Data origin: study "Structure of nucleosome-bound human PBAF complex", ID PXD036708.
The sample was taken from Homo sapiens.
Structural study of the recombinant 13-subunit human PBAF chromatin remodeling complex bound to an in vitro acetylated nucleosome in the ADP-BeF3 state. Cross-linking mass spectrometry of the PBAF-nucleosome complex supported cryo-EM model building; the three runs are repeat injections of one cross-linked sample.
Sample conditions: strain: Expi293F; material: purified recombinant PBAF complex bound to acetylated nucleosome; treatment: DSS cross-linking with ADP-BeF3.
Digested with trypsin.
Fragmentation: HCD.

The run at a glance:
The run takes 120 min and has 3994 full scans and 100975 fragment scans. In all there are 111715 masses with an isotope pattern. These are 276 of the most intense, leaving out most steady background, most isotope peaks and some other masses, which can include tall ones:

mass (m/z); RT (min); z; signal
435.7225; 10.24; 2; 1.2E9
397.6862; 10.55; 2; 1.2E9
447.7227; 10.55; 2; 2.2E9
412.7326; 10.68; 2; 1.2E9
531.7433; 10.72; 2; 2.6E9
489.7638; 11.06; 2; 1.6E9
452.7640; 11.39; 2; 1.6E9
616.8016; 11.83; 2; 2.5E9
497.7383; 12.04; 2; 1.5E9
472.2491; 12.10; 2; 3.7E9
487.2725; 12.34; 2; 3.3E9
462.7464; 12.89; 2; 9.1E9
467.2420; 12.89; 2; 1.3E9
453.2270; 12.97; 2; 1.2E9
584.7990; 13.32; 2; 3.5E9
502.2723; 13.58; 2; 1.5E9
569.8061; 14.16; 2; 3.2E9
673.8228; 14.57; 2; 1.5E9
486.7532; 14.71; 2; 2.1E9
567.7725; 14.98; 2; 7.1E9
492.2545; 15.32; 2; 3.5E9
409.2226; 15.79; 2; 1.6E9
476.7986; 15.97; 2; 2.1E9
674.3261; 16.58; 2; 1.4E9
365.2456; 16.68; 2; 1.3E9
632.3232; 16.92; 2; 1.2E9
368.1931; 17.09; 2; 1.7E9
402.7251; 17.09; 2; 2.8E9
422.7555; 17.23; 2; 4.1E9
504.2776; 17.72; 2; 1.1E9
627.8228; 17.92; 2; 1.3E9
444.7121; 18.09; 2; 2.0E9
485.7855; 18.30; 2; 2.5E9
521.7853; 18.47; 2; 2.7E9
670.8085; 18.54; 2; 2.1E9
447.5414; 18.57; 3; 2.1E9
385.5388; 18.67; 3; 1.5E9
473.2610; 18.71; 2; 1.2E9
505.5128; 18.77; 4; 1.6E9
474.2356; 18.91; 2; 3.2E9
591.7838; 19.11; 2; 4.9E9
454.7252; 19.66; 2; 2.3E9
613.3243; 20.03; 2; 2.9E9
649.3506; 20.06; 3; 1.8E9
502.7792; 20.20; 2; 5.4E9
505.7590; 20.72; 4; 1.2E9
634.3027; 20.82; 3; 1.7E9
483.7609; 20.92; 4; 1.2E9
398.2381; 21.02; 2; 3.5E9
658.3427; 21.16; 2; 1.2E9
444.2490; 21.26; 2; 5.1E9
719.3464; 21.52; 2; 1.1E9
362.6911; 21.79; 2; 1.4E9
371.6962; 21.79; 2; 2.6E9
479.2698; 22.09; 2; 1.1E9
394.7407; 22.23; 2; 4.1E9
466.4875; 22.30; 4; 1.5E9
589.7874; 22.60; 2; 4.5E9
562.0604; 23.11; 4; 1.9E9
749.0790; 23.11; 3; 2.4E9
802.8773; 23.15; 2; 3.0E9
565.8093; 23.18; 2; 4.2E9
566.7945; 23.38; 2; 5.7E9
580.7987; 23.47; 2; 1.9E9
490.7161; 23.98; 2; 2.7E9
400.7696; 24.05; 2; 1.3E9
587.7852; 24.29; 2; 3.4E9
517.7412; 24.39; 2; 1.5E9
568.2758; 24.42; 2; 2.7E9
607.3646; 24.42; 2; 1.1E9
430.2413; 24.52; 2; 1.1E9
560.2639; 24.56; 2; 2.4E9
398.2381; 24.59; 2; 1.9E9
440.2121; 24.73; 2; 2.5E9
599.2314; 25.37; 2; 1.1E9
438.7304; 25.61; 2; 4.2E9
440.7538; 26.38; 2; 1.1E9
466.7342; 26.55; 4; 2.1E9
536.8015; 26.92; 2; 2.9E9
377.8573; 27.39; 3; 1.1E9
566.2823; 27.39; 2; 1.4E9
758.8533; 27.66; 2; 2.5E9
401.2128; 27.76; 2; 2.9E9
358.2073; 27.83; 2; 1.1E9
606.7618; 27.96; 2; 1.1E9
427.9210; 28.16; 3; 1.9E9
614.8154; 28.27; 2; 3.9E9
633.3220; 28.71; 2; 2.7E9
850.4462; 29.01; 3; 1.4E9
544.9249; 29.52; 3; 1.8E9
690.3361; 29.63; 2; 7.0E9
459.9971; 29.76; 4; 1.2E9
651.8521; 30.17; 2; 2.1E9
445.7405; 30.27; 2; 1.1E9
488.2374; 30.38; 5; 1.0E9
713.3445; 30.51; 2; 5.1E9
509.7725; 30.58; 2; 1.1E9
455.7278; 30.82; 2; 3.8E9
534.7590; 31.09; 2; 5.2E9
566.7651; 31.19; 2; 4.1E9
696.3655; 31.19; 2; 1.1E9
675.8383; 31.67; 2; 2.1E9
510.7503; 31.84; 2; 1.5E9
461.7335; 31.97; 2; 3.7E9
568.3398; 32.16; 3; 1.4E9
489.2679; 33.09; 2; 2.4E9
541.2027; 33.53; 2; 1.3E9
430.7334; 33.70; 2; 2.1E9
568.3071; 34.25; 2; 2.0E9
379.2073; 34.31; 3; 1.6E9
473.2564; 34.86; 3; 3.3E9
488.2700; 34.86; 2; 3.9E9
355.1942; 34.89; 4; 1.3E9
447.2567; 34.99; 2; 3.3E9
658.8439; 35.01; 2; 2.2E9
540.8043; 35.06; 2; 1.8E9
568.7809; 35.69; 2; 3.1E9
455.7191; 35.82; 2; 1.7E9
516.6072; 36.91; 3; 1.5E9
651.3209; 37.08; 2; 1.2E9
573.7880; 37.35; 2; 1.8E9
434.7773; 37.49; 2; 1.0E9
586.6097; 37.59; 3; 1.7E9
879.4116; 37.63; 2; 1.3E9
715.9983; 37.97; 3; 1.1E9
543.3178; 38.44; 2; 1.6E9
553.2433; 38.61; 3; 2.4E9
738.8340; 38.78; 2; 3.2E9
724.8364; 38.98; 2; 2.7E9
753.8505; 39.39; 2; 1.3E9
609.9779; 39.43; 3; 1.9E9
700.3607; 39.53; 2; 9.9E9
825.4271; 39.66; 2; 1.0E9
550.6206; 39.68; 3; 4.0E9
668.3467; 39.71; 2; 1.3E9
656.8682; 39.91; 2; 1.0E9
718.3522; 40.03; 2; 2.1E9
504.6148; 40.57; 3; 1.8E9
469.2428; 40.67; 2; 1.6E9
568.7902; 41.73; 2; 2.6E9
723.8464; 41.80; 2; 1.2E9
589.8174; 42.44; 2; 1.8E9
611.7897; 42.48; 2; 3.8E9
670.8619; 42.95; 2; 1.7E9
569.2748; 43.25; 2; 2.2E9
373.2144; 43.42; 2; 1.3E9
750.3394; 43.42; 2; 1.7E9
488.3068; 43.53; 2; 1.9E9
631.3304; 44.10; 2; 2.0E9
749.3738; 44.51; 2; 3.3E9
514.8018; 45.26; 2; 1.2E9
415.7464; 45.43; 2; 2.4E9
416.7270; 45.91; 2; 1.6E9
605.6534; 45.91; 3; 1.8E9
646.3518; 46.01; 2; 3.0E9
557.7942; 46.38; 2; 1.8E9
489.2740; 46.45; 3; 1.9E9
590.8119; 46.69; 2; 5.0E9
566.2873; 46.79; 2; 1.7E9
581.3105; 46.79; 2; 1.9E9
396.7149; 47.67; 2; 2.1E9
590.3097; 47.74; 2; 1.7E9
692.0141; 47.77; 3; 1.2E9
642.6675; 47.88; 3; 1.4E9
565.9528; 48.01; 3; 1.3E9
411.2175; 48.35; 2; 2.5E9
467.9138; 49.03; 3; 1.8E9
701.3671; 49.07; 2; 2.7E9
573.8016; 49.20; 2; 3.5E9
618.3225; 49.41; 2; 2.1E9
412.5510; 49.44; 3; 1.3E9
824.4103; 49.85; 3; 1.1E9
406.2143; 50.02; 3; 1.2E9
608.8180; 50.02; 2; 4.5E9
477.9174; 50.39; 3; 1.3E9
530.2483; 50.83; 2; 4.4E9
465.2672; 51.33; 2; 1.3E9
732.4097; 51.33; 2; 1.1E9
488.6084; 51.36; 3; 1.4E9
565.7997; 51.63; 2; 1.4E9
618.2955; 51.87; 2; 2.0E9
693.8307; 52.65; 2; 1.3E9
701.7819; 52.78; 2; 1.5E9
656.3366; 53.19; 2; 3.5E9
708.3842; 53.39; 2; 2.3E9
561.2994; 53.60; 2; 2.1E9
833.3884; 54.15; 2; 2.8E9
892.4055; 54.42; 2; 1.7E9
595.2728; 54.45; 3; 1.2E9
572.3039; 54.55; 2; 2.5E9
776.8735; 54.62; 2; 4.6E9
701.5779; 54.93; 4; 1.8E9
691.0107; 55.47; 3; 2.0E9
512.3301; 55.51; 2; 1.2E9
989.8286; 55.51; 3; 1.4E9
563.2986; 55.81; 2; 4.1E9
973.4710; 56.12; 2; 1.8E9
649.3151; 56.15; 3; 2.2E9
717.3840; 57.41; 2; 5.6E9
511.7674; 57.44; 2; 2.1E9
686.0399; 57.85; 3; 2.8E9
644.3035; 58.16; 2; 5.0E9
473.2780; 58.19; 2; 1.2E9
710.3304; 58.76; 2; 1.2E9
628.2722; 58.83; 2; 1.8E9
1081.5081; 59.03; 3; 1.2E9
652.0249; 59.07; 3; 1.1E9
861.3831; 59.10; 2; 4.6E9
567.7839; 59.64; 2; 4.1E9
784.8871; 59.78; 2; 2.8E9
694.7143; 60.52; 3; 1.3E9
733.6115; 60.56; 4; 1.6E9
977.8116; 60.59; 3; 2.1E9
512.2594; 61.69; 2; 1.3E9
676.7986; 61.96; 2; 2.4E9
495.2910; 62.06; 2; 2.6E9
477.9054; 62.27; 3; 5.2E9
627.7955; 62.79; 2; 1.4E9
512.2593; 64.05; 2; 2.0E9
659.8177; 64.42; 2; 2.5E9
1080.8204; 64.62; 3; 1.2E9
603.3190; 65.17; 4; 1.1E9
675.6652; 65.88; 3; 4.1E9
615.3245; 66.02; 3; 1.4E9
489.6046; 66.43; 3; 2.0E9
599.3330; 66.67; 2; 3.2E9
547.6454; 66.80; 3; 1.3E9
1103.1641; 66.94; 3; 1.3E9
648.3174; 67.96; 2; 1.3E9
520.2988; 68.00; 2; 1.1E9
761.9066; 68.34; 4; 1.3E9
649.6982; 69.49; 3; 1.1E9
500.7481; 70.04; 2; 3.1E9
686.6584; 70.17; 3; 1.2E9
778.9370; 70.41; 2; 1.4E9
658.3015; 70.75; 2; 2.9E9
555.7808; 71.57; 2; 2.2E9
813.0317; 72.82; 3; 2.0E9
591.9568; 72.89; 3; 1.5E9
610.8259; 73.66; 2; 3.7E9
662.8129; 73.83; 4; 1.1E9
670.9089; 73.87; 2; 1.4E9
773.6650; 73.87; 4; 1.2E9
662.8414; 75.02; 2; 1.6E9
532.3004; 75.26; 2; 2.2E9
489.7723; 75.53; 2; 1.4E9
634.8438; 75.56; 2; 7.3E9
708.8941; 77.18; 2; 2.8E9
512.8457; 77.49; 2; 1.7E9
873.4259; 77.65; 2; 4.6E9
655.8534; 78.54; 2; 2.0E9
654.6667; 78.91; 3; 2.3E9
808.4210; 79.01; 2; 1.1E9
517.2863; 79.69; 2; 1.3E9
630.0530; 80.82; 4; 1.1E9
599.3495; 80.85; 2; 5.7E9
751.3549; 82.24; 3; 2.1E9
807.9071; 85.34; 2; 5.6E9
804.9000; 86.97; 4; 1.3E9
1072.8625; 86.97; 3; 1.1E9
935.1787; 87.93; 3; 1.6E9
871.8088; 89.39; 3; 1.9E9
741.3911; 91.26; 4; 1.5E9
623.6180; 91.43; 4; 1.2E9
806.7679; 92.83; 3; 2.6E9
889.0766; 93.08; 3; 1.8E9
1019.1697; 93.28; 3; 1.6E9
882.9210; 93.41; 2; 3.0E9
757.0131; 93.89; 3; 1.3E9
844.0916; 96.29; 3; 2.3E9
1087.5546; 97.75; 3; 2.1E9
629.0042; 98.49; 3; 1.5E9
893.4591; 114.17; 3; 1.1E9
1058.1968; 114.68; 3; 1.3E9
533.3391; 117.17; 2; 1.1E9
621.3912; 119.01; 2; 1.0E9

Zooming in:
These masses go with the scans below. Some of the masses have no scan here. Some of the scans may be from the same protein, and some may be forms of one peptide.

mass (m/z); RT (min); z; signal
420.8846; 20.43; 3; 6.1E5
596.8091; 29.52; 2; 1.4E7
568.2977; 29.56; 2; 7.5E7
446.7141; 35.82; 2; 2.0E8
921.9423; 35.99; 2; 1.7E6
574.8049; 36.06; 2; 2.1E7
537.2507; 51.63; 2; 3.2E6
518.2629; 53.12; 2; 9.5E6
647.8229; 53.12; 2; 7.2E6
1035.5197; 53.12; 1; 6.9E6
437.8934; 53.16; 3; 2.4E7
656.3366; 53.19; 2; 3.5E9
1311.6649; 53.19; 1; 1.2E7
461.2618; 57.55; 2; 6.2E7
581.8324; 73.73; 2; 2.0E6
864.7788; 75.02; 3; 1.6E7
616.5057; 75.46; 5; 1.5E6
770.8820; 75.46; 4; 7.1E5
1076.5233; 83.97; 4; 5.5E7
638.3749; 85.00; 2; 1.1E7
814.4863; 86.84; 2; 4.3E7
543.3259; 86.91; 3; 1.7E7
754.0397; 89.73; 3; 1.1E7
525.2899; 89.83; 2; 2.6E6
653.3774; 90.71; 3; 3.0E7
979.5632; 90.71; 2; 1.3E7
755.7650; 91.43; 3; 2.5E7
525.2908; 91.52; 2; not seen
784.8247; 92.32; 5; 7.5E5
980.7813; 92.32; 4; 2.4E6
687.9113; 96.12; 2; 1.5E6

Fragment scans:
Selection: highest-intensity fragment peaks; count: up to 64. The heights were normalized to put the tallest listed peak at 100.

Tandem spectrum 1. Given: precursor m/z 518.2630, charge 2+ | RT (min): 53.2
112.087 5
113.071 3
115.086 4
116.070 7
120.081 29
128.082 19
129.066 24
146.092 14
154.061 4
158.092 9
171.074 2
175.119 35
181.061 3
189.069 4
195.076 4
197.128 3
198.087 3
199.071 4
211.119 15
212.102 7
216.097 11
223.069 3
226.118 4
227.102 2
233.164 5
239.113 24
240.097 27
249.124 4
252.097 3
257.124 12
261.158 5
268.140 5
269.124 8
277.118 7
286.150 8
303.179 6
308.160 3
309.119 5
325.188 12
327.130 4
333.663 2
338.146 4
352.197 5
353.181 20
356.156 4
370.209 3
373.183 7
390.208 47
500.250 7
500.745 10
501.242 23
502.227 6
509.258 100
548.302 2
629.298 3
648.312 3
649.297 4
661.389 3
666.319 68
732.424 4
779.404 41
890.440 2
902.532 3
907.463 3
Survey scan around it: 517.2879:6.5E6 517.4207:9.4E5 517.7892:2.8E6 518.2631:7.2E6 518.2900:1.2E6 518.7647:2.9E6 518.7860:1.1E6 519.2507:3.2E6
Peak identities:
509.258  p-H2O 2+
666.319  y5
390.208  y3
779.404  y6
175.119  y1
120.081  Imm-F
240.097  b2-NH3
239.113  b2-H2O
501.242  y4-H2O
353.181  b3-NH3
257.124  b2
216.097  internal SQ
158.092  y1-NH3
286.150  y2-NH3
277.118  internal FE
373.183  y3-NH3
500.250  b4-NH3
502.227  y4-NH3
303.179  y2
233.164  internal IF-CO
352.197  b3-H2O
112.087  Imm-R-NH3
261.158  internal IF
249.124  internal FE-CO
649.297  y5-NH3
370.209  b3
907.463  y7
629.298  b5-NH3
198.087  internal SQ-H2O
648.312  y5-H2O
890.440  y7-NH3
333.663  y5 2+
Peptide call: QQIFESQR
Match probability: 99%
From: SWI/SNF-related matrix-associated actin-dependent regulator of chromatin subfamily D member 1 (SMARCD1, Q96GM5)

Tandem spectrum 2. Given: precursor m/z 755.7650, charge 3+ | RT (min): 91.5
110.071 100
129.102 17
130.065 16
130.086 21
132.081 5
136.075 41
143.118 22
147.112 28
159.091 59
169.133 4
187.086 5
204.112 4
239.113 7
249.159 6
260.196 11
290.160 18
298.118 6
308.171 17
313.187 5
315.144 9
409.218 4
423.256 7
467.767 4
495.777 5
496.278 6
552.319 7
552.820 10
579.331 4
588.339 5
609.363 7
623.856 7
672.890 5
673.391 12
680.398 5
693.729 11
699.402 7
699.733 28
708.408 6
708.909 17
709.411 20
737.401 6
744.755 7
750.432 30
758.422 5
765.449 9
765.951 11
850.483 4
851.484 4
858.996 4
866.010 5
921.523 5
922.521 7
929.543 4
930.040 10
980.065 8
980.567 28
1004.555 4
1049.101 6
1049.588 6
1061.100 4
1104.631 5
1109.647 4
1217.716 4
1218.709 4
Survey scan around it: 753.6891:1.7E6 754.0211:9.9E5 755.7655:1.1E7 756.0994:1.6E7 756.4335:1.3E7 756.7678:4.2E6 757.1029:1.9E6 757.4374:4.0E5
Peak identities:
110.071  Imm-H
159.091  Imm-W
136.075  Imm-Y
147.112  y1
143.118  a2
130.086  y1-NH3
290.160  b3-H2O
308.171  b3
129.102  y1-H2O
260.196  y2
552.820  b10 2+ 13C
315.144  internal WQ
699.402  b13-H2O 2+
552.319  b10 2+
423.256  y3
239.113  internal HT
708.408  b13 2+
496.278  b9 2+ 13C
737.401  y5
921.523  y7
313.187  internal IQA
672.890  b12 2+
495.777  b9 2+
1104.631  y18 2+
409.218  b4
851.484  y6 13C
850.483  y6
Peptide call: GIHTQTRPVIIQALWQYIK
Match probability: 99%
From: SWI/SNF-related matrix-associated actin-dependent regulator of chromatin subfamily D member 1 (SMARCD1, Q96GM5)

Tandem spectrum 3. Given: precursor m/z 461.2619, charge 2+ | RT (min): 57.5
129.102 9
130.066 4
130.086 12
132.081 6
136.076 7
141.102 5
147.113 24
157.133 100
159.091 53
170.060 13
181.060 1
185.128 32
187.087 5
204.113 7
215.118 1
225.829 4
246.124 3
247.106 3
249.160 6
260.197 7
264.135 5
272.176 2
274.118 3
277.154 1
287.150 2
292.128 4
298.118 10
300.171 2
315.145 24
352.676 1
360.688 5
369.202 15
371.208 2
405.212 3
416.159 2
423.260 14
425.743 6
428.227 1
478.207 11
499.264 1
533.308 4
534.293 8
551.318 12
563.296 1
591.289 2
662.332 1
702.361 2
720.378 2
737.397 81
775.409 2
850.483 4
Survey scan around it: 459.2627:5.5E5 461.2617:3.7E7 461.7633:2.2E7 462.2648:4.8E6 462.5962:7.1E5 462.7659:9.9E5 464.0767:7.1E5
Relative to scan 2, the neutral mass is about 1343.76 Da lighter. Shared peaks include that scan's y1, y2, y3, y5 and y6.
Peak identities:
157.133  a2
737.397  y5
159.091  Imm-W
185.128  b2
315.145  internal WQ
147.113  y1
369.202  y5 2+
423.260  y3
551.318  y4
130.086  y1-NH3
478.207  internal WQY
129.102  y1-H2O
534.293  y4-NH3
136.076  Imm-Y
260.197  y2
249.160  internal YI-CO
425.743  y6 2+
360.688  y5-NH3 2+
264.135  internal QY-CO
292.128  internal QY
533.308  y4-H2O
850.483  y6
405.212  internal QYI
300.171  internal LW
272.176  internal LW-CO
591.289  internal LWQY
287.150  internal WQ-CO
371.208  b3
775.409  b6
277.154  internal YI
662.332  b5
428.227  internal LWQ
499.264  b4
Peptide call: ALWQYIK
Match probability: 99%
From: SWI/SNF-related matrix-associated actin-dependent regulator of chromatin subfamily D member 1 (SMARCD1, Q96GM5)

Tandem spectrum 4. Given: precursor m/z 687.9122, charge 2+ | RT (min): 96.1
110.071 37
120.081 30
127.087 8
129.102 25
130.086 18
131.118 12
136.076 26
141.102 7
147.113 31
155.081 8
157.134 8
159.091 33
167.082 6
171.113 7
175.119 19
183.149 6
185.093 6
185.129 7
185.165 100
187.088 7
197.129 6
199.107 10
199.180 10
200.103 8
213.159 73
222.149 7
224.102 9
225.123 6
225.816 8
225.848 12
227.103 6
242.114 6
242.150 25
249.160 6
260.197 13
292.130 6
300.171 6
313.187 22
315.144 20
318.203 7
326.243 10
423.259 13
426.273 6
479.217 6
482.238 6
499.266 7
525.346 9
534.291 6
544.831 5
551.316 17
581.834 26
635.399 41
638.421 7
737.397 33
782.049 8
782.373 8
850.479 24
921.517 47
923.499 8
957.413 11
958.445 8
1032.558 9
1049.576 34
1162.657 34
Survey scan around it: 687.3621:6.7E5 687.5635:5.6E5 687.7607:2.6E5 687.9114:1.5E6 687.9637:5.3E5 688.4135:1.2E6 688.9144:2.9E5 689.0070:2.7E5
Relative to scan 3, the neutral mass is about 453.30 Da heavier. The peaks in common include scan 3's y1, y2, y3, y4, y5 and y6. Moved by the same mass: scan 3's b2 to 638.421 (b6 here).
Peak identities:
185.165  a2
213.159  b2
921.517  y7
1162.657  y9
1049.576  y8
159.091  Imm-W
737.397  y5
147.113  y1
136.076  Imm-Y
581.834  y9 2+
129.102  y1-H2O
242.150  internal IQ
850.479  y6
313.187  internal IQA
315.144  internal WQ
130.086  y1-NH3
551.316  y4
260.197  y2
423.259  y3
326.243  b3
1032.558  y8-NH3
157.134  internal AL-CO
200.103  internal QA
638.421  b6
185.129  internal AL
499.266  internal QALW
534.291  y4-NH3
426.273  internal IIQA
292.130  internal QY
300.171  internal LW
Peptide call: VIIQALWQYIK
Match probability: 99%
From: SWI/SNF-related matrix-associated actin-dependent regulator of chromatin subfamily D member 1 (SMARCD1, Q96GM5)

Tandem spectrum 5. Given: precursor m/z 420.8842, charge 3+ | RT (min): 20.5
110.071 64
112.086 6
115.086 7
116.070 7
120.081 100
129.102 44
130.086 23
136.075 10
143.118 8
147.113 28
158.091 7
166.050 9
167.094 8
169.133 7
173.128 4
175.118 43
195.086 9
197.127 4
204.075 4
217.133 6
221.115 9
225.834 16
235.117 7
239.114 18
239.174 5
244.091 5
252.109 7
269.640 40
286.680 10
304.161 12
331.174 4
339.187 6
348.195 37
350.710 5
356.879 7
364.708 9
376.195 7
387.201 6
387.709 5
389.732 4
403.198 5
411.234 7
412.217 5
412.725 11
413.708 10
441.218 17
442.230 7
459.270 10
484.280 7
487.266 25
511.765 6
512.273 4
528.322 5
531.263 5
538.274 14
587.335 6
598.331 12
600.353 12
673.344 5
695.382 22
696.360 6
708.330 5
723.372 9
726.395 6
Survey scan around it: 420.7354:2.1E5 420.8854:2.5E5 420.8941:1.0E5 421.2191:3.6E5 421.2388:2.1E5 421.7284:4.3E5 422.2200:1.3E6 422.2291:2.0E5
Peak identities:
110.071  Imm-H
175.118  y1
269.640  y4 2+
695.382  a6
239.114  b2
441.218  y3
538.274  y4
304.161  y2
221.115  y3 2+
723.372  b6
158.091  y1-NH3
511.765  y8 2+
112.086  Imm-R-NH3
387.201  y9 3+
Peptide call: THKLQDPHER
Match probability: 99%
From: SWI/SNF-related matrix-associated actin-dependent regulator of chromatin subfamily D member 1 (SMARCD1, Q96GM5)

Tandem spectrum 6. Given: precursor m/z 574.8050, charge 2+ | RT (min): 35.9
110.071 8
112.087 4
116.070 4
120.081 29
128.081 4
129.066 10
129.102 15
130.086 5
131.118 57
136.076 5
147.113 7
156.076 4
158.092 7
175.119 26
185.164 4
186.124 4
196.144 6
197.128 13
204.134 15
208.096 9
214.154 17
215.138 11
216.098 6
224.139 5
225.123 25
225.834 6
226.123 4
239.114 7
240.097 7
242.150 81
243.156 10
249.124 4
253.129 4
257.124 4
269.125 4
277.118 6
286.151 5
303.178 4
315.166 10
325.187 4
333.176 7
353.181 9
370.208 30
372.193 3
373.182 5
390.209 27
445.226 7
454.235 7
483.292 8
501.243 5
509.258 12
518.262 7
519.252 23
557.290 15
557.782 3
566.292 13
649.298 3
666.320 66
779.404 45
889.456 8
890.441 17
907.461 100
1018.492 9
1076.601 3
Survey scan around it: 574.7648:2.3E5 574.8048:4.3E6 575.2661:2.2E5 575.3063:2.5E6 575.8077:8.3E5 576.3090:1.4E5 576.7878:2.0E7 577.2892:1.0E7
Against scan 1, this peptide measures about 113.08 Da heavier. The peaks in common include scan 1's y1, y2, y3, y5, y6 and y7. Shifted by that mass: scan 1's b2 to 370.208 (b3 here), b3 to 483.292 (b4 here).
Peak identities:
907.461  y7
242.150  b2
666.320  y5
779.404  y6
370.208  b3
120.081  Imm-F
390.209  y3
175.119  y1
225.123  b2-NH3
519.252  y4
214.154  a2
890.441  y7-NH3
566.292  p-NH3 2+
509.258  y8-H2O 2+
1018.492  y8-NH3
353.181  b3-NH3
483.292  b4
889.456  y7-H2O
518.262  y8 2+
158.092  y1-NH3
445.226  y7-H2O 2+
454.235  y7 2+
277.118  internal FE
216.098  internal SQ
373.182  y3-NH3
501.243  y4-H2O
286.151  y2-NH3
224.139  b2-H2O
249.124  internal FE-CO
112.087  Imm-R-NH3
303.178  y2
257.124  internal QQ
226.123  b2-NH3 13C
649.298  y5-NH3
Peptide call: LQQIFESQR
Match probability: 99%
From: SWI/SNF-related matrix-associated actin-dependent regulator of chromatin subfamily D member 1 (SMARCD1, Q96GM5)

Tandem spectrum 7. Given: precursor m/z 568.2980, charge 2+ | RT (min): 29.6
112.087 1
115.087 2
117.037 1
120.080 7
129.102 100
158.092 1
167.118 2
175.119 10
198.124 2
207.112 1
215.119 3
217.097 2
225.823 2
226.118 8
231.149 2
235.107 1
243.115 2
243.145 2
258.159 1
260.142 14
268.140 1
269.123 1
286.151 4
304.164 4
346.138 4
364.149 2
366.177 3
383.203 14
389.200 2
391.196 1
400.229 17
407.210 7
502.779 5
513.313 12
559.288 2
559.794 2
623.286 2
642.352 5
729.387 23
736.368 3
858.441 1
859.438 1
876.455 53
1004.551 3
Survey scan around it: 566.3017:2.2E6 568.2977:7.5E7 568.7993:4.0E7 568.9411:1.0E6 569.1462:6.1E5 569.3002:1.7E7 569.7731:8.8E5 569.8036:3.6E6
Peak identities:
876.455  y7
729.387  y6
400.229  y3
383.203  y3-NH3
260.142  b2
513.313  y4
175.119  y1
226.118  internal PQ
120.080  Imm-F
407.210  b3
642.352  y5
502.779  y8 2+
346.138  internal FSE-H2O
286.151  y2-NH3
1004.551  y8
736.368  b6
364.149  internal FSE
243.115  b2-NH3
389.200  b3-H2O
217.097  internal FS-H2O
559.288  p-H2O 2+
623.286  b5
198.124  internal PQ-CO
859.438  y7-H2O 13C
235.107  internal FS
858.441  y7-H2O
112.087  Imm-R-NH3
207.112  internal FS-CO
158.092  y1-NH3
Peptide call: MKFSEIPQR
Match probability: 99%
From: SWI/SNF-related matrix-associated actin-dependent regulator of chromatin subfamily D member 1 (SMARCD1, Q96GM5)

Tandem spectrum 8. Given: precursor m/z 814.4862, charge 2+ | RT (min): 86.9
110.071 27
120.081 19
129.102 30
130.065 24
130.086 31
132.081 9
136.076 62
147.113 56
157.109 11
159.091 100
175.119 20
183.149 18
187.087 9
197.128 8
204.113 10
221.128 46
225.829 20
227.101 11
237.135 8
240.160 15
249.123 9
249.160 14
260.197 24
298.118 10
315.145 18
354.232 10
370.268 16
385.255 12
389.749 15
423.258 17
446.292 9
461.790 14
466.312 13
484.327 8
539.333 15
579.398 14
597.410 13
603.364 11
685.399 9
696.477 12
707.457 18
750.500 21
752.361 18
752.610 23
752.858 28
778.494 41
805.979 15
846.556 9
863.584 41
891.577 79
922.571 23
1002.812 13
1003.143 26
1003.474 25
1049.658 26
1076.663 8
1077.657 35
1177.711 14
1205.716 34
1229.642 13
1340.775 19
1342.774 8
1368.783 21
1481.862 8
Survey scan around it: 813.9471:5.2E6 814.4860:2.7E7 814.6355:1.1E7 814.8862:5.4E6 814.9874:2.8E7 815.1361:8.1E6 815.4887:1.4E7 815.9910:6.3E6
Relative to scan 4, this peptide measures about 253.15 Da heavier. Recurring here: scan 4's y1, y2 and y3. Shifted by that mass: that scan's b2 to 466.312 (b4 here), b3 to 579.398 (b5 here), b6 to 891.577 (b8 here).
Peak identities:
159.091  Imm-W
891.577  b8
136.076  Imm-Y
147.113  y1
778.494  b7
863.584  a8
1077.657  b9
1205.716  b10
130.086  y1-NH3
129.102  y1-H2O
1049.658  a9
260.197  y2
750.500  a7
1368.783  b11
315.145  internal WQ
707.457  b6
423.258  y3
389.749  b7 2+
805.979  p-NH3 2+
539.333  b9 2+
579.398  b5
466.312  b4
603.364  b10 2+
354.232  b6 2+
446.292  b8 2+
197.128  internal PV
1481.862  b12
237.135  b2-NH3
Peptide call: RPVIIQALWQYIK
Match probability: 99%
From: SWI/SNF-related matrix-associated actin-dependent regulator of chromatin subfamily D member 1 (SMARCD1, Q96GM5)

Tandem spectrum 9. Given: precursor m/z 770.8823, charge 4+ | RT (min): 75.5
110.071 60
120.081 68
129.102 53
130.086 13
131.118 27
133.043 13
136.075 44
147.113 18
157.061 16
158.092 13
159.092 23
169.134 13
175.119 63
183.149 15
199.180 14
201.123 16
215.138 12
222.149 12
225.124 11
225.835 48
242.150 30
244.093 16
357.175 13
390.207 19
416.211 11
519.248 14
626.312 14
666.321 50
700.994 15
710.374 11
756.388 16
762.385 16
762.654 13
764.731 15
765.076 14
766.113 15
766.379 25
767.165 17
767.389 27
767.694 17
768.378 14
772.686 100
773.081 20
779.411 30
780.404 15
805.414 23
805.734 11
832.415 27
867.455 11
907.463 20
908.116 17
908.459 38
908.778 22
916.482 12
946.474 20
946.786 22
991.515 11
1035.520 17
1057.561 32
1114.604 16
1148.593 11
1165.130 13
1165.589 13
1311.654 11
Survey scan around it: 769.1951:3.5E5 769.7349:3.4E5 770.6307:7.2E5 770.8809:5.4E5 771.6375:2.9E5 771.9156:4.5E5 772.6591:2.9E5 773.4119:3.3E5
Peak identities:
120.081  Imm-F
175.119  y1
110.071  Imm-H
666.321  y5
136.075  Imm-Y
908.459  y7 13C
779.411  y6
242.150  b2
767.389  b18 3+
907.463  y7
946.474  y22 3+
390.207  y3
1035.520  y8
908.116  y21 3+
244.093  internal QD
762.385  y6-NH3
766.113  p-NH3 4+
519.248  y4
626.312  b10 2+
158.092  y1-NH3
357.175  b3
133.043  Imm-C(cam)
225.124  b2-NH3
1148.593  y9
1311.654  y10
Peptide call: LQDPHEREFVIC[Carbamidomethyl]DKYLQQIFESQR via the M+2 peak
Match probability: 99%
From: SWI/SNF-related matrix-associated actin-dependent regulator of chromatin subfamily D member 1 (SMARCD1, Q96GM5)

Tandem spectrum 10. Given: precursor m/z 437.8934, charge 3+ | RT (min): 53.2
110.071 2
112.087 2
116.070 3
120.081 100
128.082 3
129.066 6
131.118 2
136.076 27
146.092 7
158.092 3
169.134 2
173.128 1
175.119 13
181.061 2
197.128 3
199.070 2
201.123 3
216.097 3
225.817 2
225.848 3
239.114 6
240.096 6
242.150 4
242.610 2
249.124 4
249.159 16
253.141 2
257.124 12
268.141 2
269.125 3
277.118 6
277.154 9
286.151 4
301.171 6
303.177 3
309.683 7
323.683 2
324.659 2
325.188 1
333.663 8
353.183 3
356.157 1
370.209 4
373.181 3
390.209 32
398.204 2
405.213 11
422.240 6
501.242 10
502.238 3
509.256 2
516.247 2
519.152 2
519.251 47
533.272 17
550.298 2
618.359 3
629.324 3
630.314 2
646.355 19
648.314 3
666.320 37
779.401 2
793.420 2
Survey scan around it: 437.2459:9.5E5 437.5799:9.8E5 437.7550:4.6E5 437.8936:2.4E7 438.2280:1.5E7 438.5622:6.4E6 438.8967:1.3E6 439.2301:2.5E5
Against scan 6, the neutral mass is about 163.06 Da heavier. The peaks in common include that scan's y1, y2, y3, y4, y5 and y6. Moved by the same mass: scan 6's b2 to 405.213 (b3 here), b3 to 533.272 (b4 here), b4 to 646.355 (b5 here).
Peak identities:
120.081  Imm-F
519.251  y4
666.320  y5
390.209  y3
136.076  Imm-Y
646.355  b5
533.272  b4
249.159  a2
175.119  y1
257.124  internal QQ
405.213  b3
501.242  y4-H2O
277.154  b2
333.663  y5 2+
277.118  internal FE
370.209  internal LQQ
286.151  y2-NH3
242.150  internal LQ
249.124  internal FE-CO
629.324  b5-NH3
648.314  y5-H2O
373.181  y3-NH3
303.177  y2
216.097  internal SQ
158.092  y1-NH3
618.359  a5
509.256  y8-H2O 2+
779.401  y6
324.659  y5-H2O 2+
793.420  b6
516.247  b4-NH3
112.087  Imm-R-NH3
Peptide call: YLQQIFESQR
Match probability: 99%
From: SWI/SNF-related matrix-associated actin-dependent regulator of chromatin subfamily D member 1 (SMARCD1, Q96GM5)

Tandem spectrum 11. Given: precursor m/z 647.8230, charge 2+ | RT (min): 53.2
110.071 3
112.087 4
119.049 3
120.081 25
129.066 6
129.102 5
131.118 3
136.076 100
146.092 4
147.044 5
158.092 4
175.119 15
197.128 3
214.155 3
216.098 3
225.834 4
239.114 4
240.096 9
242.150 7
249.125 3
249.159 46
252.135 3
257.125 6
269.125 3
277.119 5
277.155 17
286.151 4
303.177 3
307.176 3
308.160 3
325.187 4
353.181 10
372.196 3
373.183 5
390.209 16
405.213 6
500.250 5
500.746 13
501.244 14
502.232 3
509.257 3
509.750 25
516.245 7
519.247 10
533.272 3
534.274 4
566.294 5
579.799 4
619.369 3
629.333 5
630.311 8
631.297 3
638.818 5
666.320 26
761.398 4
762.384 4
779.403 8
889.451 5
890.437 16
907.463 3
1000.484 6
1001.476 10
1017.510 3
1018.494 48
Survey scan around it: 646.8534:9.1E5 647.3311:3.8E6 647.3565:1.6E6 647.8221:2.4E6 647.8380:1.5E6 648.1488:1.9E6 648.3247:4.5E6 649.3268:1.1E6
Peak identities:
136.076  Imm-Y
1018.494  y8
249.159  a2
666.320  y5
120.081  Imm-F
509.750  y8 2+
277.155  b2
390.209  y3
890.437  y7-NH3
175.119  y1
501.244  y4-H2O
500.746  y8-H2O 2+
353.181  internal LQ[Ammonia-loss]Q
519.247  y4
1001.476  y8-NH3
240.096  internal Q[Ammonia-loss]Q
779.403  y6
242.150  internal QI
516.245  b4
1000.484  y8-H2O
277.119  internal FE
629.333  b5
566.294  y9 2+
638.818  p-H2O 2+
373.183  y3-NH3
889.451  y7-H2O
500.250  internal Q[Ammonia-loss]QIF
112.087  Imm-R-NH3
286.151  y2-NH3
158.092  y1-NH3
761.398  y6-H2O
762.384  y6-NH3
216.098  internal SQ
372.196  y3-H2O
249.125  internal FE-CO
214.155  internal QI-CO
907.463  y7
303.177  y2
Peptide call: YLQ[Ammonia-loss]QIFESQR
Match probability: 40%
Alternatives: YLQQ[Ammonia-loss]IFESQR [30%]; other [30%]
The peaks do not settle the modification site.
From: SWI/SNF-related matrix-associated actin-dependent regulator of chromatin subfamily D member 1 (SMARCD1, Q96GM5), if the peptide is right

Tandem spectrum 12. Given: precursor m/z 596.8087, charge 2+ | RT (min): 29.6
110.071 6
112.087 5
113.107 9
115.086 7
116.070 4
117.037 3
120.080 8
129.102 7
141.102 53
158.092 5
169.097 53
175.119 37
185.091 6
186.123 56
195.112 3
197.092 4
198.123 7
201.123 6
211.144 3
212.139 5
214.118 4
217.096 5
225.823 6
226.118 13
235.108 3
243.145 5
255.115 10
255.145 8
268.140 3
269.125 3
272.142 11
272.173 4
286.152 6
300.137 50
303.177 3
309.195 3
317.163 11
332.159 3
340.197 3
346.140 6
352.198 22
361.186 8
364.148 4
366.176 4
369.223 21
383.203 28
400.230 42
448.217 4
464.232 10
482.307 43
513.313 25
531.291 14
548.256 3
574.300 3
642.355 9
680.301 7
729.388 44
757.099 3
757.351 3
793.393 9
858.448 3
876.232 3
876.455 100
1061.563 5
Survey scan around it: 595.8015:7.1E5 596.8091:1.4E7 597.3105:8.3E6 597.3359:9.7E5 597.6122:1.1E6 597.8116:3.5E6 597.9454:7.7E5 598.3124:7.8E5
Against scan 7, the neutral mass is about 57.02 Da heavier. Shared peaks include scan 7's y1, y3, y4, y5, y6 and y7. Shifted by that mass: scan 7's b2 to 317.163, b3 to 464.232, b5 to 680.301, b6 to 793.393, y8 to 1061.563.
Peak identities:
876.455  y7
300.137  b2-NH3
729.388  y6
400.230  y3
175.119  y1
383.203  y3-NH3
513.313  y4
531.291  y8 2+
226.118  internal PQ
317.163  b2
464.232  b3
642.355  y5
793.393  b6
120.080  Imm-F
680.301  b5
198.123  internal PQ-CO
346.140  internal FSE-H2O
286.152  y2-NH3
217.096  internal FS-H2O
112.087  Imm-R-NH3
1061.563  y8
158.092  y1-NH3
364.148  internal FSE
235.108  internal FS
303.177  y2
211.144  internal IP
858.448  y7-H2O
Peptide call: MK[Carbamidomethyl]FSEIPQR
Match probability: 75%
Alternatives: other [25%]
From: SWI/SNF-related matrix-associated actin-dependent regulator of chromatin subfamily D member 1 (SMARCD1, Q96GM5), if the peptide is right

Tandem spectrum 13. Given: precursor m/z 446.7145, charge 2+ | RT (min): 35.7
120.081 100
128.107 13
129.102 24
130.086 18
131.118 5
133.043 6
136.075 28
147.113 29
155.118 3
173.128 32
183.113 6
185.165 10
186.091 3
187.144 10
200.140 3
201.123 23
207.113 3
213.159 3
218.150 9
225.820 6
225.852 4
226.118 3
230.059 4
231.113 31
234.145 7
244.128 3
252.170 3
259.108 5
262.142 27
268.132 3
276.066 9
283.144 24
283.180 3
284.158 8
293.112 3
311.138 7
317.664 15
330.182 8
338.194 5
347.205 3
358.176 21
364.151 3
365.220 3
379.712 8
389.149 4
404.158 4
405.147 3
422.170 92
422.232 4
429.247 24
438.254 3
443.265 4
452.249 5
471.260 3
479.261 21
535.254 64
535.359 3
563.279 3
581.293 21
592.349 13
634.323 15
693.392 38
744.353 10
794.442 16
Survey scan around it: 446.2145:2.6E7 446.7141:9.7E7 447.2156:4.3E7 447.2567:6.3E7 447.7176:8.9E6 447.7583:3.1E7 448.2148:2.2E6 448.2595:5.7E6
Peak identities:
120.081  Imm-F
422.170  y3
535.254  y4
231.113  a2
147.113  y1
262.142  y2
129.102  y1-H2O
358.176  b3
130.086  y1-NH3
317.664  y5 2+
634.323  y5
185.165  internal VI-CO
276.066  internal C[Carbamidomethyl]D
330.182  a3
133.043  Imm-C(cam)
259.108  b2
404.158  y3-H2O
443.265  a4
389.149  internal IC[Carbamidomethyl]D
471.260  b4
268.132  y4 2+
405.147  y3-NH3
244.128  y2-H2O
213.159  internal VI
Peptide call: [Glu->pyro-Glu]-EFVIC[Carbamidomethyl]DK
Match probability: 75%
Alternatives: other [25%]
From: SWI/SNF-related matrix-associated actin-dependent regulator of chromatin subfamily D member 1 (SMARCD1, Q96GM5), if the peptide is right

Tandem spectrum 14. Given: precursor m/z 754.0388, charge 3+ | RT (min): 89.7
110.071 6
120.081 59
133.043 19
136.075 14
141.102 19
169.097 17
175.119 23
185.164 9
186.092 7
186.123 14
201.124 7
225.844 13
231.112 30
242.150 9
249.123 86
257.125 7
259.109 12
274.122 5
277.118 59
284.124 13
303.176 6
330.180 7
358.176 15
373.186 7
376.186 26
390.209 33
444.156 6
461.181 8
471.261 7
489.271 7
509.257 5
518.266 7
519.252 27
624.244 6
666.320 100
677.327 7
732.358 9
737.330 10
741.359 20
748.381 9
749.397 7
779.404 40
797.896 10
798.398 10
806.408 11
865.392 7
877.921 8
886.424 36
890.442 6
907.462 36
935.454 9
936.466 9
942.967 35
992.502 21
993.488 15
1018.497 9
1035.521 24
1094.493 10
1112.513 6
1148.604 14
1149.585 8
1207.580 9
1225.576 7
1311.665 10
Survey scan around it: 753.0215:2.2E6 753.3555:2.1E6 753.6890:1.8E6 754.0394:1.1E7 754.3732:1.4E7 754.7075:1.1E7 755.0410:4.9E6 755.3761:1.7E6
Compared with scan 10, the neutral mass is about 948.44 Da heavier. The peaks in common include that scan's y1, y2, y3, y4, y5 and y6.
Peak identities:
666.320  y5
249.123  a2
120.081  Imm-F
277.118  b2
779.404  y6
886.424  y13 2+
907.462  y7
942.967  y14 2+
390.209  y3
519.252  y4
376.186  b3
1035.521  y8
175.119  y1
992.502  y15 2+
741.359  b11 2+
133.043  Imm-C(cam)
358.176  b3-H2O
1148.604  y9
136.075  Imm-Y
259.109  b2-H2O
806.408  y12 2+
798.398  b12 2+ 13C
1094.493  b8-H2O
797.896  b12 2+
1311.665  y10
242.150  internal LQ
732.358  b11-H2O 2+
1018.497  y8-NH3
1207.580  b9-H2O
461.181  internal C[Carbamidomethyl]DK[Carbamidomethyl]
471.261  b4-H2O
677.327  b10 2+
518.266  y8 2+
489.271  b4
373.186  y3-NH3
257.125  internal QQ
1112.513  b8
890.442  y7-NH3
303.176  y2
624.244  internal C[Carbamidomethyl]DK[Carbamidomethyl]Y
509.257  y8-H2O 2+
274.122  internal IC[Carbamidomethyl]
Peptide call: EFVIC[Carbamidomethyl]DK[Carbamidomethyl]YLQQIFESQR
Match probability: 65%
Alternatives: EFVIC[Carbamidomethyl]D[Carbamidomethyl]KYLQQIFESQR [10%]; other [25%]
The peaks do not settle the modification site.
From: SWI/SNF-related matrix-associated actin-dependent regulator of chromatin subfamily D member 1 (SMARCD1, Q96GM5), if the peptide is right

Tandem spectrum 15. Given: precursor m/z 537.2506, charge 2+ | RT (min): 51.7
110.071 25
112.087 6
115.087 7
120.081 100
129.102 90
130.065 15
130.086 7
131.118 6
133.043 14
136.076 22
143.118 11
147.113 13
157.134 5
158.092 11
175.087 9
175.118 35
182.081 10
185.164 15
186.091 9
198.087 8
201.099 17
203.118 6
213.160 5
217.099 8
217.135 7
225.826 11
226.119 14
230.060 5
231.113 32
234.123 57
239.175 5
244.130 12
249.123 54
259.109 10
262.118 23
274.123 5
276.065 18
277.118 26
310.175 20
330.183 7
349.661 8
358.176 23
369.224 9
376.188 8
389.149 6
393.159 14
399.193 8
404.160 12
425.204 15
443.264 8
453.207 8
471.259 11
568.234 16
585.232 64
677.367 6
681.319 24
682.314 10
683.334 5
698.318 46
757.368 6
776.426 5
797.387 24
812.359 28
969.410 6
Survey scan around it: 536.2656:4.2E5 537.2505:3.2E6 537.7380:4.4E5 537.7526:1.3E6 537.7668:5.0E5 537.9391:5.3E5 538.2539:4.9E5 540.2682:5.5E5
Peak identities:
120.081  Imm-F
585.232  y4
249.123  a2
698.318  y5
277.118  b2
797.387  y6
358.176  b3-H2O
136.076  Imm-Y
310.175  y2
425.204  y3
133.043  Imm-C(cam)
404.160  internal C[Carbamidomethyl]DK
471.259  b4-H2O
259.109  b2-H2O
182.081  y1
376.188  b3
399.193  y6 2+
349.661  y5 2+
389.149  internal IC[Carbamidomethyl]D
Peptide call: EFVIC[Carbamidomethyl]DKY
Match probability: 99%
From: SWI/SNF-related matrix-associated actin-dependent regulator of chromatin subfamily D member 1 (SMARCD1, Q96GM5)

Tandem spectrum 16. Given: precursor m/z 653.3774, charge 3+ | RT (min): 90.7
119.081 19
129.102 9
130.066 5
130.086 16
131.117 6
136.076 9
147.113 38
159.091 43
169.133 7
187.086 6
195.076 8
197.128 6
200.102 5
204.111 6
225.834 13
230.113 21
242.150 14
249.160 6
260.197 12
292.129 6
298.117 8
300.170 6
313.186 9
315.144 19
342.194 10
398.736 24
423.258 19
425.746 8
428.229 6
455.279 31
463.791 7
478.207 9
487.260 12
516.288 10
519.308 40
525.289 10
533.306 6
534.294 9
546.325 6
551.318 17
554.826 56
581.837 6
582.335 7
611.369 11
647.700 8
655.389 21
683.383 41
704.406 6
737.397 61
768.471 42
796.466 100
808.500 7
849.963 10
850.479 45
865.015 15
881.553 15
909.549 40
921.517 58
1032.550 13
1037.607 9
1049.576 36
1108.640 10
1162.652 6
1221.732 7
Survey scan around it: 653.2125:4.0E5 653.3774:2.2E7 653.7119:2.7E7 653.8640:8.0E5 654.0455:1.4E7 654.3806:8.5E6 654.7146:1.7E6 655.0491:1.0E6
Compared with scan 2, this peptide measures about 307.16 Da lighter. Shared peaks include scan 2's y1, y2, y3, y5, y6 and y7. Shifted by that mass, divided by the ion's charge: scan 2's b9 2+ to 342.194 (b6 2+ here), b10 2+ to 398.736 (b7 2+ here), b12 2+ to 519.308 (b9 2+ here), b13 2+ to 554.826 (b10 2+ here).
Peak identities:
796.466  b7
737.397  y5
921.517  y7
554.826  b10 2+
850.479  y6
159.091  Imm-W
768.471  a7
683.383  b6
519.308  b9 2+
909.549  b8
147.113  y1
1049.576  y8
455.279  b8 2+
398.736  b7 2+
230.113  b2
655.389  a6
315.144  internal WQ
423.258  y3
551.318  y4
130.086  y1-NH3
881.553  a8
865.015  y14 2+
242.150  internal IQ
1032.550  y8-NH3
487.260  b4
260.197  y2
611.369  b11 2+
342.194  b6 2+
525.289  y8 2+
849.963  b14 2+
1108.640  b10
534.294  y4-NH3
478.207  internal WQY
313.186  internal IQA
129.102  y1-H2O
136.076  Imm-Y
1037.607  b9
425.746  y6 2+
647.700  p-NH3 3+
582.335  y9 2+ 13C
169.133  internal PV-CO
1221.732  b11
428.229  internal LWQ
581.837  y9 2+
197.128  internal PV
300.170  internal LW
1162.652  y9
533.306  y4-H2O
704.406  b12 2+
292.129  internal QY
200.102  internal QA
Peptide call: TQTRPVIIQALWQYIK
Match probability: 99%
From: SWI/SNF-related matrix-associated actin-dependent regulator of chromatin subfamily D member 1 (SMARCD1, Q96GM5)

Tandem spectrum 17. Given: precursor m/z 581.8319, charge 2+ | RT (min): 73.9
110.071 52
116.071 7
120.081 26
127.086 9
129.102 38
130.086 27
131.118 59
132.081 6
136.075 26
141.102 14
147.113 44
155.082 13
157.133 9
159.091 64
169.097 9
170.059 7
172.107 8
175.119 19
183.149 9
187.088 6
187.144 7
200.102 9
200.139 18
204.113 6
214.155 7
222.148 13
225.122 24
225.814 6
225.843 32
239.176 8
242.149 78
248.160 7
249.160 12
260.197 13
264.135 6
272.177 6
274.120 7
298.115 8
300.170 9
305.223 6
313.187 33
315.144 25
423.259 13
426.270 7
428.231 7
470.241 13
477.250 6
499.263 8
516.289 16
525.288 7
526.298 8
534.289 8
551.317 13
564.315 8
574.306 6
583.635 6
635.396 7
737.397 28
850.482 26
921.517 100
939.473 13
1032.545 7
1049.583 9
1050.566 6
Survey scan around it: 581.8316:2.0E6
Compared with scan 4, the neutral mass is about 212.16 Da lighter. The peaks in common include that scan's y1, y2, y3, y4, y5, y6, y7 and y8. Moved by the same mass: scan 4's b6 to 426.270 (b4 here).
Peak identities:
921.517  y7
242.149  b2
159.091  Imm-W
147.113  y1
129.102  y1-H2O
313.187  b3
737.397  y5
130.086  y1-NH3
136.075  Imm-Y
850.482  y6
315.144  internal WQ
225.122  b2-NH3
260.197  y2
423.259  y3
551.317  y4
300.170  internal LW
1049.583  y8
200.102  internal QA
534.289  y4-NH3
499.263  internal QALW
172.107  internal QA-CO
428.231  internal LWQ
426.270  b4
1032.545  y8-NH3
525.288  y8 2+
214.155  a2
272.177  internal LW-CO
Peptide call: IQALWQYIK
Match probability: 99%
From: SWI/SNF-related matrix-associated actin-dependent regulator of chromatin subfamily D member 1 (SMARCD1, Q96GM5)

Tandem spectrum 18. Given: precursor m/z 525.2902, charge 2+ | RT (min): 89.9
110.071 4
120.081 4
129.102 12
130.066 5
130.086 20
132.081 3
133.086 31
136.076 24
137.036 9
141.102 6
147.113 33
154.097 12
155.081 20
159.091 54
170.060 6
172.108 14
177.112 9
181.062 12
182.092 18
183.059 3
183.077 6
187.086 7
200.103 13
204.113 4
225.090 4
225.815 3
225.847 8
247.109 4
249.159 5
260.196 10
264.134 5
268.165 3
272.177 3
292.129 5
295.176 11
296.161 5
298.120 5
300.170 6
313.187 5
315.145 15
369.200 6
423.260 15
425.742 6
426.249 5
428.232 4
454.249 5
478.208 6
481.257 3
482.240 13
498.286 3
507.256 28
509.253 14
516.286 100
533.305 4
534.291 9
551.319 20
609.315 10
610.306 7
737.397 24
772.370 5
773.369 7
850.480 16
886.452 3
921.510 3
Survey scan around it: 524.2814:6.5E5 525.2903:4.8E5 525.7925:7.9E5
Relative to scan 17, the neutral mass is about 113.08 Da lighter. Shared peaks include scan 17's y1, y2, y3, y4, y5, y6 and y7. Moved by the same mass: that scan's b3 to 200.103 (b2 here), b4 to 313.187 (b3 here).
Peak identities:
516.286  p-H2O 2+
159.091  Imm-W
147.113  y1
136.076  Imm-Y
737.397  y5
130.086  y1-NH3
551.319  y4
182.092  b2-H2O
850.480  y6
423.260  y3
315.145  internal WQ
172.108  a2
200.103  b2
482.240  b4-NH3
129.102  y1-H2O
295.176  b3-H2O
609.315  b5-H2O
260.196  y2
534.291  y4-NH3
425.742  y6 2+
300.170  internal LW
369.200  y5 2+
478.208  internal WQY
183.077  b2-NH3
772.370  b6-H2O
313.187  b3
292.129  internal QY
264.134  internal QY-CO
296.161  b3-NH3
533.305  y4-H2O
428.232  internal LWQ
272.177  internal LW-CO
481.257  b4-H2O
886.452  b7-NH3
921.510  y7
Peptide call: QALWQYIK
Match probability: 99%
From: SWI/SNF-related matrix-associated actin-dependent regulator of chromatin subfamily D member 1 (SMARCD1, Q96GM5)

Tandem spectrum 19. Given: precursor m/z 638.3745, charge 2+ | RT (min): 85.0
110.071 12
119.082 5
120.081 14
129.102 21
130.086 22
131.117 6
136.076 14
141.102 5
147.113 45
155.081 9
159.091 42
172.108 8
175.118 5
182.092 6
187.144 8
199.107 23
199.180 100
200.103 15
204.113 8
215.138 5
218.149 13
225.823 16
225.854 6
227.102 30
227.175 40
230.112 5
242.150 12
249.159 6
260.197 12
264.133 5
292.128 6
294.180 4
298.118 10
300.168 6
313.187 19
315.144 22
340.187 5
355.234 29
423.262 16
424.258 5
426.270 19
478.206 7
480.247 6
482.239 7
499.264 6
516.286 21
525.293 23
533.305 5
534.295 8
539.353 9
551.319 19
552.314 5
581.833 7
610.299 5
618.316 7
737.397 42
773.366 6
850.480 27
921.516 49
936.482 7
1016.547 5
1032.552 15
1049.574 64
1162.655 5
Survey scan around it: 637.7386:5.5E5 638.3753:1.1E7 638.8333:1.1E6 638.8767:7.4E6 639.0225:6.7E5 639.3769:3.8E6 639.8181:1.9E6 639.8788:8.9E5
Compared with scan 4, the neutral mass is about 99.08 Da lighter. Shared peaks include that scan's y3, y4, y5, y6, y7, y8, y9 and y9 2+. Moved by the same mass: scan 4's b3 to 227.175 (b2 here), b6 to 539.353 (b5 here).
Peak identities:
199.180  a2
1049.574  y8
921.516  y7
147.113  y1
737.397  y5
159.091  Imm-W
227.175  b2
355.234  b3
850.480  y6
525.293  y8 2+
130.086  y1-NH3
315.144  internal WQ
129.102  y1-H2O
551.319  y4
426.270  b4
313.187  internal IQA
423.262  y3
1032.552  y8-NH3
200.103  internal QA
136.076  Imm-Y
242.150  internal IQ
260.197  y2
539.353  b5
534.295  y4-NH3
172.108  internal QA-CO
581.833  y9 2+
478.206  internal WQY
499.264  internal QALW
292.128  internal QY
300.168  internal LW
264.133  internal QY-CO
1016.547  b8
1162.655  y9
533.305  y4-H2O
Peptide call: IIQALWQYIK
Match probability: 99%
From: SWI/SNF-related matrix-associated actin-dependent regulator of chromatin subfamily D member 1 (SMARCD1, Q96GM5)

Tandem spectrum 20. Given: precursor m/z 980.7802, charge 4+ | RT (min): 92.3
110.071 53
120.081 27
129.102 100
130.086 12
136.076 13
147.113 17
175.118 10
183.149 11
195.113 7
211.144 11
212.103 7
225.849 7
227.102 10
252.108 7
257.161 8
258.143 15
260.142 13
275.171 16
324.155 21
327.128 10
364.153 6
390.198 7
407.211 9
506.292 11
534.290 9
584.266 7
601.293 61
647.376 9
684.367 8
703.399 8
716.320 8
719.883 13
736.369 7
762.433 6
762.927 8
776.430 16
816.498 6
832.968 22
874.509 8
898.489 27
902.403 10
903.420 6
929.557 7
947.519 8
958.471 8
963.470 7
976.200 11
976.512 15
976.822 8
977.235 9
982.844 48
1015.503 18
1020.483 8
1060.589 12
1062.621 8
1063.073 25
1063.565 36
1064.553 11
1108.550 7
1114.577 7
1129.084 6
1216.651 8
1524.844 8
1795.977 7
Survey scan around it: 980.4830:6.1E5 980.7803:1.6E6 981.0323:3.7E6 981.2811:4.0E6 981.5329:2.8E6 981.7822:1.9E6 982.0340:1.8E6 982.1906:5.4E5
Against scan 7, the neutral mass is about 2784.51 Da heavier. Shared peaks include that scan's b2, b3 and b6.
Peak identities:
129.102  y1-H2O
601.293  y5
110.071  Imm-H
120.081  Imm-F
898.489  b15 2+
1063.073  y19 2+
832.968  b14 2+
324.155  internal PPE
1015.503  y9
147.113  y1
275.171  y2
776.430  b13 2+
976.512  p-NH3 4+
258.143  y2-NH3
260.142  b2
719.883  b12 2+
130.086  y1-NH3
183.149  internal IP-CO
211.144  internal IP
327.128  internal DPN
227.102  internal PE
407.211  b3
534.290  internal PPEPI
647.376  internal PPEPII
684.367  b11 2+
703.399  internal PQRLHA
716.320  y6
257.161  y2-H2O
1795.977  b15
252.108  internal NH
195.113  internal PP
736.369  b6
212.103  internal PN
1114.577  y10
390.198  y3
584.266  y5-NH3
Peptide call: MKFSEIPQRLHALLMPPEPIIINHVISVDPNDQK
Match probability: 90%
From: SWI/SNF-related matrix-associated actin-dependent regulator of chromatin subfamily D member 1 (SMARCD1, Q96GM5)

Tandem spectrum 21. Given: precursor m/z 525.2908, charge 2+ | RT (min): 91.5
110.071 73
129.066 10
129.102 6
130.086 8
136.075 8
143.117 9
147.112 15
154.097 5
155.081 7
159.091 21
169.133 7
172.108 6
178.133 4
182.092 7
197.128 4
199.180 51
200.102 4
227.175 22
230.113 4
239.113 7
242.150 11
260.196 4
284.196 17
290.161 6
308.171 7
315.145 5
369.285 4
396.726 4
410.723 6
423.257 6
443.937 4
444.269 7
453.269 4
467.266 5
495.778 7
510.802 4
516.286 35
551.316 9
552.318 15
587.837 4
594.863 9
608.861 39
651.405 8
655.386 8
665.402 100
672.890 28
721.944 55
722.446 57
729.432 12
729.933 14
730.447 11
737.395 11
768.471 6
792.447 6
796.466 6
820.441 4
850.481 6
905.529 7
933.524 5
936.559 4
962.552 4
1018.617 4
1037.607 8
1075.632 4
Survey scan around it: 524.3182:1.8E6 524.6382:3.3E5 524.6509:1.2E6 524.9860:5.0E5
Same precursor as scan 18, but 2 min later. The peaks in common include that scan's b2, y1, y2, y3, y4, y5 and y6.
Peak identities:
516.286  p-H2O 2+
159.091  Imm-W
147.112  y1
737.395  y5
551.316  y4
130.086  y1-NH3
136.075  Imm-Y
182.092  b2-H2O
423.257  y3
129.102  y1-H2O
850.481  y6
172.108  a2
260.196  y2
200.102  b2
Peptide call: QALWQYIK
Match probability: 95%
From: SWI/SNF-related matrix-associated actin-dependent regulator of chromatin subfamily D member 1 (SMARCD1, Q96GM5)

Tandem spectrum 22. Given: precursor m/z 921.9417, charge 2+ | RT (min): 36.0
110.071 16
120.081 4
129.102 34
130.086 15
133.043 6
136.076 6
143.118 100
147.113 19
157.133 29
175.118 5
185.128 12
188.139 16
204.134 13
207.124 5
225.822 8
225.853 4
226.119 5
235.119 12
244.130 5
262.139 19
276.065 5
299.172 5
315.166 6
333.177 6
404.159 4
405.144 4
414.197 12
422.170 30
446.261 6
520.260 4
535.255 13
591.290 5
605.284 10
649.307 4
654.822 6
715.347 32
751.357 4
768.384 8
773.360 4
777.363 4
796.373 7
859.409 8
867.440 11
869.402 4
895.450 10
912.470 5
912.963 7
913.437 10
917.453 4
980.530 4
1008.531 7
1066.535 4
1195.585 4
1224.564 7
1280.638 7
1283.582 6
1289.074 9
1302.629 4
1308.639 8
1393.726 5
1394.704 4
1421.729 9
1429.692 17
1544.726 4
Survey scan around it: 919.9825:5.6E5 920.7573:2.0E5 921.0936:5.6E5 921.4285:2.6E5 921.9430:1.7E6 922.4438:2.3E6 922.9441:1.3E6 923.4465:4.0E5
Peak identities:
143.118  a1
129.102  y1-H2O
715.347  y11 2+
422.170  y3
262.139  y2
147.113  y1
1429.692  y11
110.071  Imm-H
130.086  y1-NH3
535.255  y4
414.197  b3
235.119  internal PH
605.284  b9 2+
913.437  p-NH3 2+
1421.729  b11
1308.639  b10
1280.638  a10
796.373  internal PHEREF
133.043  Imm-C(cam)
654.822  b10 2+
276.065  internal C[Carbamidomethyl]D
1393.726  a11
244.130  y2-H2O
299.172  b2
207.124  internal PH-CO
120.081  Imm-F
404.159  y3-H2O
649.307  internal PHERE
1066.535  y8
1544.726  y12
777.363  b6
520.260  internal PHER
405.144  y3-NH3
1195.585  y9
Peptide call: [Carbamidomethyl]-LQDPHEREFVIC[Carbamidomethyl]DK
Match probability: 70%
Alternatives: other [30%]
From: SWI/SNF-related matrix-associated actin-dependent regulator of chromatin subfamily D member 1 (SMARCD1, Q96GM5), if the peptide is right

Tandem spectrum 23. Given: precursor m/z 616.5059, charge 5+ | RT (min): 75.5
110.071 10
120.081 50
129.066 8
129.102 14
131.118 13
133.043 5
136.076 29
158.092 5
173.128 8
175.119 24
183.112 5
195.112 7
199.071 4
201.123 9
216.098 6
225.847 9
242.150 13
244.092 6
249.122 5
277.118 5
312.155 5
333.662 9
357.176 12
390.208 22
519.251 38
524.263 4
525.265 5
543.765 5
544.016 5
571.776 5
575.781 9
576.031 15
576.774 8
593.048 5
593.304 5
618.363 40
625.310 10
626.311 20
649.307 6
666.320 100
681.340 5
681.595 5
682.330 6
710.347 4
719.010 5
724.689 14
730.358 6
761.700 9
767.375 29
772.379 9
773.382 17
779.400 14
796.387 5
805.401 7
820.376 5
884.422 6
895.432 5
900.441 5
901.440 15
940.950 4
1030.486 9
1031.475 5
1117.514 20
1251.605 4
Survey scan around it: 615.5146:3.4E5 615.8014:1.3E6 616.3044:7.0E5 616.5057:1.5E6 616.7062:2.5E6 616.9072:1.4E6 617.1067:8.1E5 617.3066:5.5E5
Relative to scan 10, this peptide measures about 1766.83 Da heavier. Shared peaks include scan 10's y1, y3, y4, y5, y5 2+ and y6.
Peak identities:
666.320  y5
120.081  Imm-F
519.251  y4
767.375  b18 3+
136.076  Imm-Y
175.119  y1
390.208  y3
626.311  b10 2+
779.400  y6
724.689  b17 3+
242.150  b2
357.176  b3
110.071  Imm-H
333.662  y5 2+
576.774  b9 2+
884.422  b14 2+
649.307  internal PHERE
216.098  internal SQ
244.092  internal QD
277.118  internal EF
249.122  internal EF-CO
158.092  y1-NH3
820.376  b13 2+
133.043  Imm-C(cam)
1251.605  b10
Peptide call: LQDPHEREFVIC[Carbamidomethyl]DKYLQQIFESQR
Match probability: 99%
From: SWI/SNF-related matrix-associated actin-dependent regulator of chromatin subfamily D member 1 (SMARCD1, Q96GM5)

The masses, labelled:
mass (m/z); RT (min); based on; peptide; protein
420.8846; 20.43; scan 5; THKLQDPHER; SMARCD1
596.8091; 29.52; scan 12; MK[Carbamidomethyl]FSEIPQR (uncertain); SMARCD1, if the peptide is right
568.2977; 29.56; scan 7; MKFSEIPQR; SMARCD1
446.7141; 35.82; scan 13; [Glu->pyro-Glu]-EFVIC[Carbamidomethyl]DK (uncertain); SMARCD1, if the peptide is right
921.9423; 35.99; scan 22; [Carbamidomethyl]-LQDPHEREFVIC[Carbamidomethyl]DK (uncertain); SMARCD1, if the peptide is right
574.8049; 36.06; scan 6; LQQIFESQR; SMARCD1
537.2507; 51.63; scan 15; EFVIC[Carbamidomethyl]DKY; SMARCD1
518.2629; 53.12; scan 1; QQIFESQR; SMARCD1
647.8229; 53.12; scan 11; YLQ[Ammonia-loss]QIFESQR (only a guess); SMARCD1, if the peptide is right
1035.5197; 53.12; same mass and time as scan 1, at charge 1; QQIFESQR; SMARCD1
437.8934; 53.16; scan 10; YLQQIFESQR; SMARCD1
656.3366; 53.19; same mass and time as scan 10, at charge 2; YLQQIFESQR; SMARCD1
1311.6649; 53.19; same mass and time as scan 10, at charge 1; YLQQIFESQR; SMARCD1
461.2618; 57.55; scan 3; ALWQYIK; SMARCD1
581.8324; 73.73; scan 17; IQALWQYIK; SMARCD1
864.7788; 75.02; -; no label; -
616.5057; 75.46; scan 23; LQDPHEREFVIC[Carbamidomethyl]DKYLQQIFESQR; SMARCD1
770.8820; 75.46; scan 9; LQDPHEREFVIC[Carbamidomethyl]DKYLQQIFESQR via the M+2 peak; SMARCD1
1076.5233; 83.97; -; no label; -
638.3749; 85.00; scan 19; IIQALWQYIK; SMARCD1
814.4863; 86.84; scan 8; RPVIIQALWQYIK; SMARCD1
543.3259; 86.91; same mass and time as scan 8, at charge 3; RPVIIQALWQYIK; SMARCD1
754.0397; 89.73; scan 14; EFVIC[Carbamidomethyl]DK[Carbamidomethyl]YLQQIFESQR (uncertain); SMARCD1, if the peptide is right
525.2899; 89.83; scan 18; QALWQYIK; SMARCD1
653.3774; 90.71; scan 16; TQTRPVIIQALWQYIK; SMARCD1
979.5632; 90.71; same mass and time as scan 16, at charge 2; TQTRPVIIQALWQYIK; SMARCD1
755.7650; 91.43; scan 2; GIHTQTRPVIIQALWQYIK; SMARCD1
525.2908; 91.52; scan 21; QALWQYIK; SMARCD1
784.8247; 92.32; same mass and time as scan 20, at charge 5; MKFSEIPQRLHALLMPPEPIIINHVISVDPNDQK; SMARCD1
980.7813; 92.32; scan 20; MKFSEIPQRLHALLMPPEPIIINHVISVDPNDQK; SMARCD1
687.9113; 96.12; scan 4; VIIQALWQYIK; SMARCD1

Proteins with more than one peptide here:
- Scans 1, 2, 3, 4, 5, 6, 7, 8, 9, 10, 15, 16, 17, 18, 19, 20, 21 and 23: 16 peptides of SWI/SNF-related matrix-associated actin-dependent regulator of chromatin subfamily D member 1 (SMARCD1, Q96GM5). These scans cover residues 306-385 of its 515 residues. Scans 11, 12, 13, 14 and 22 may belong here too.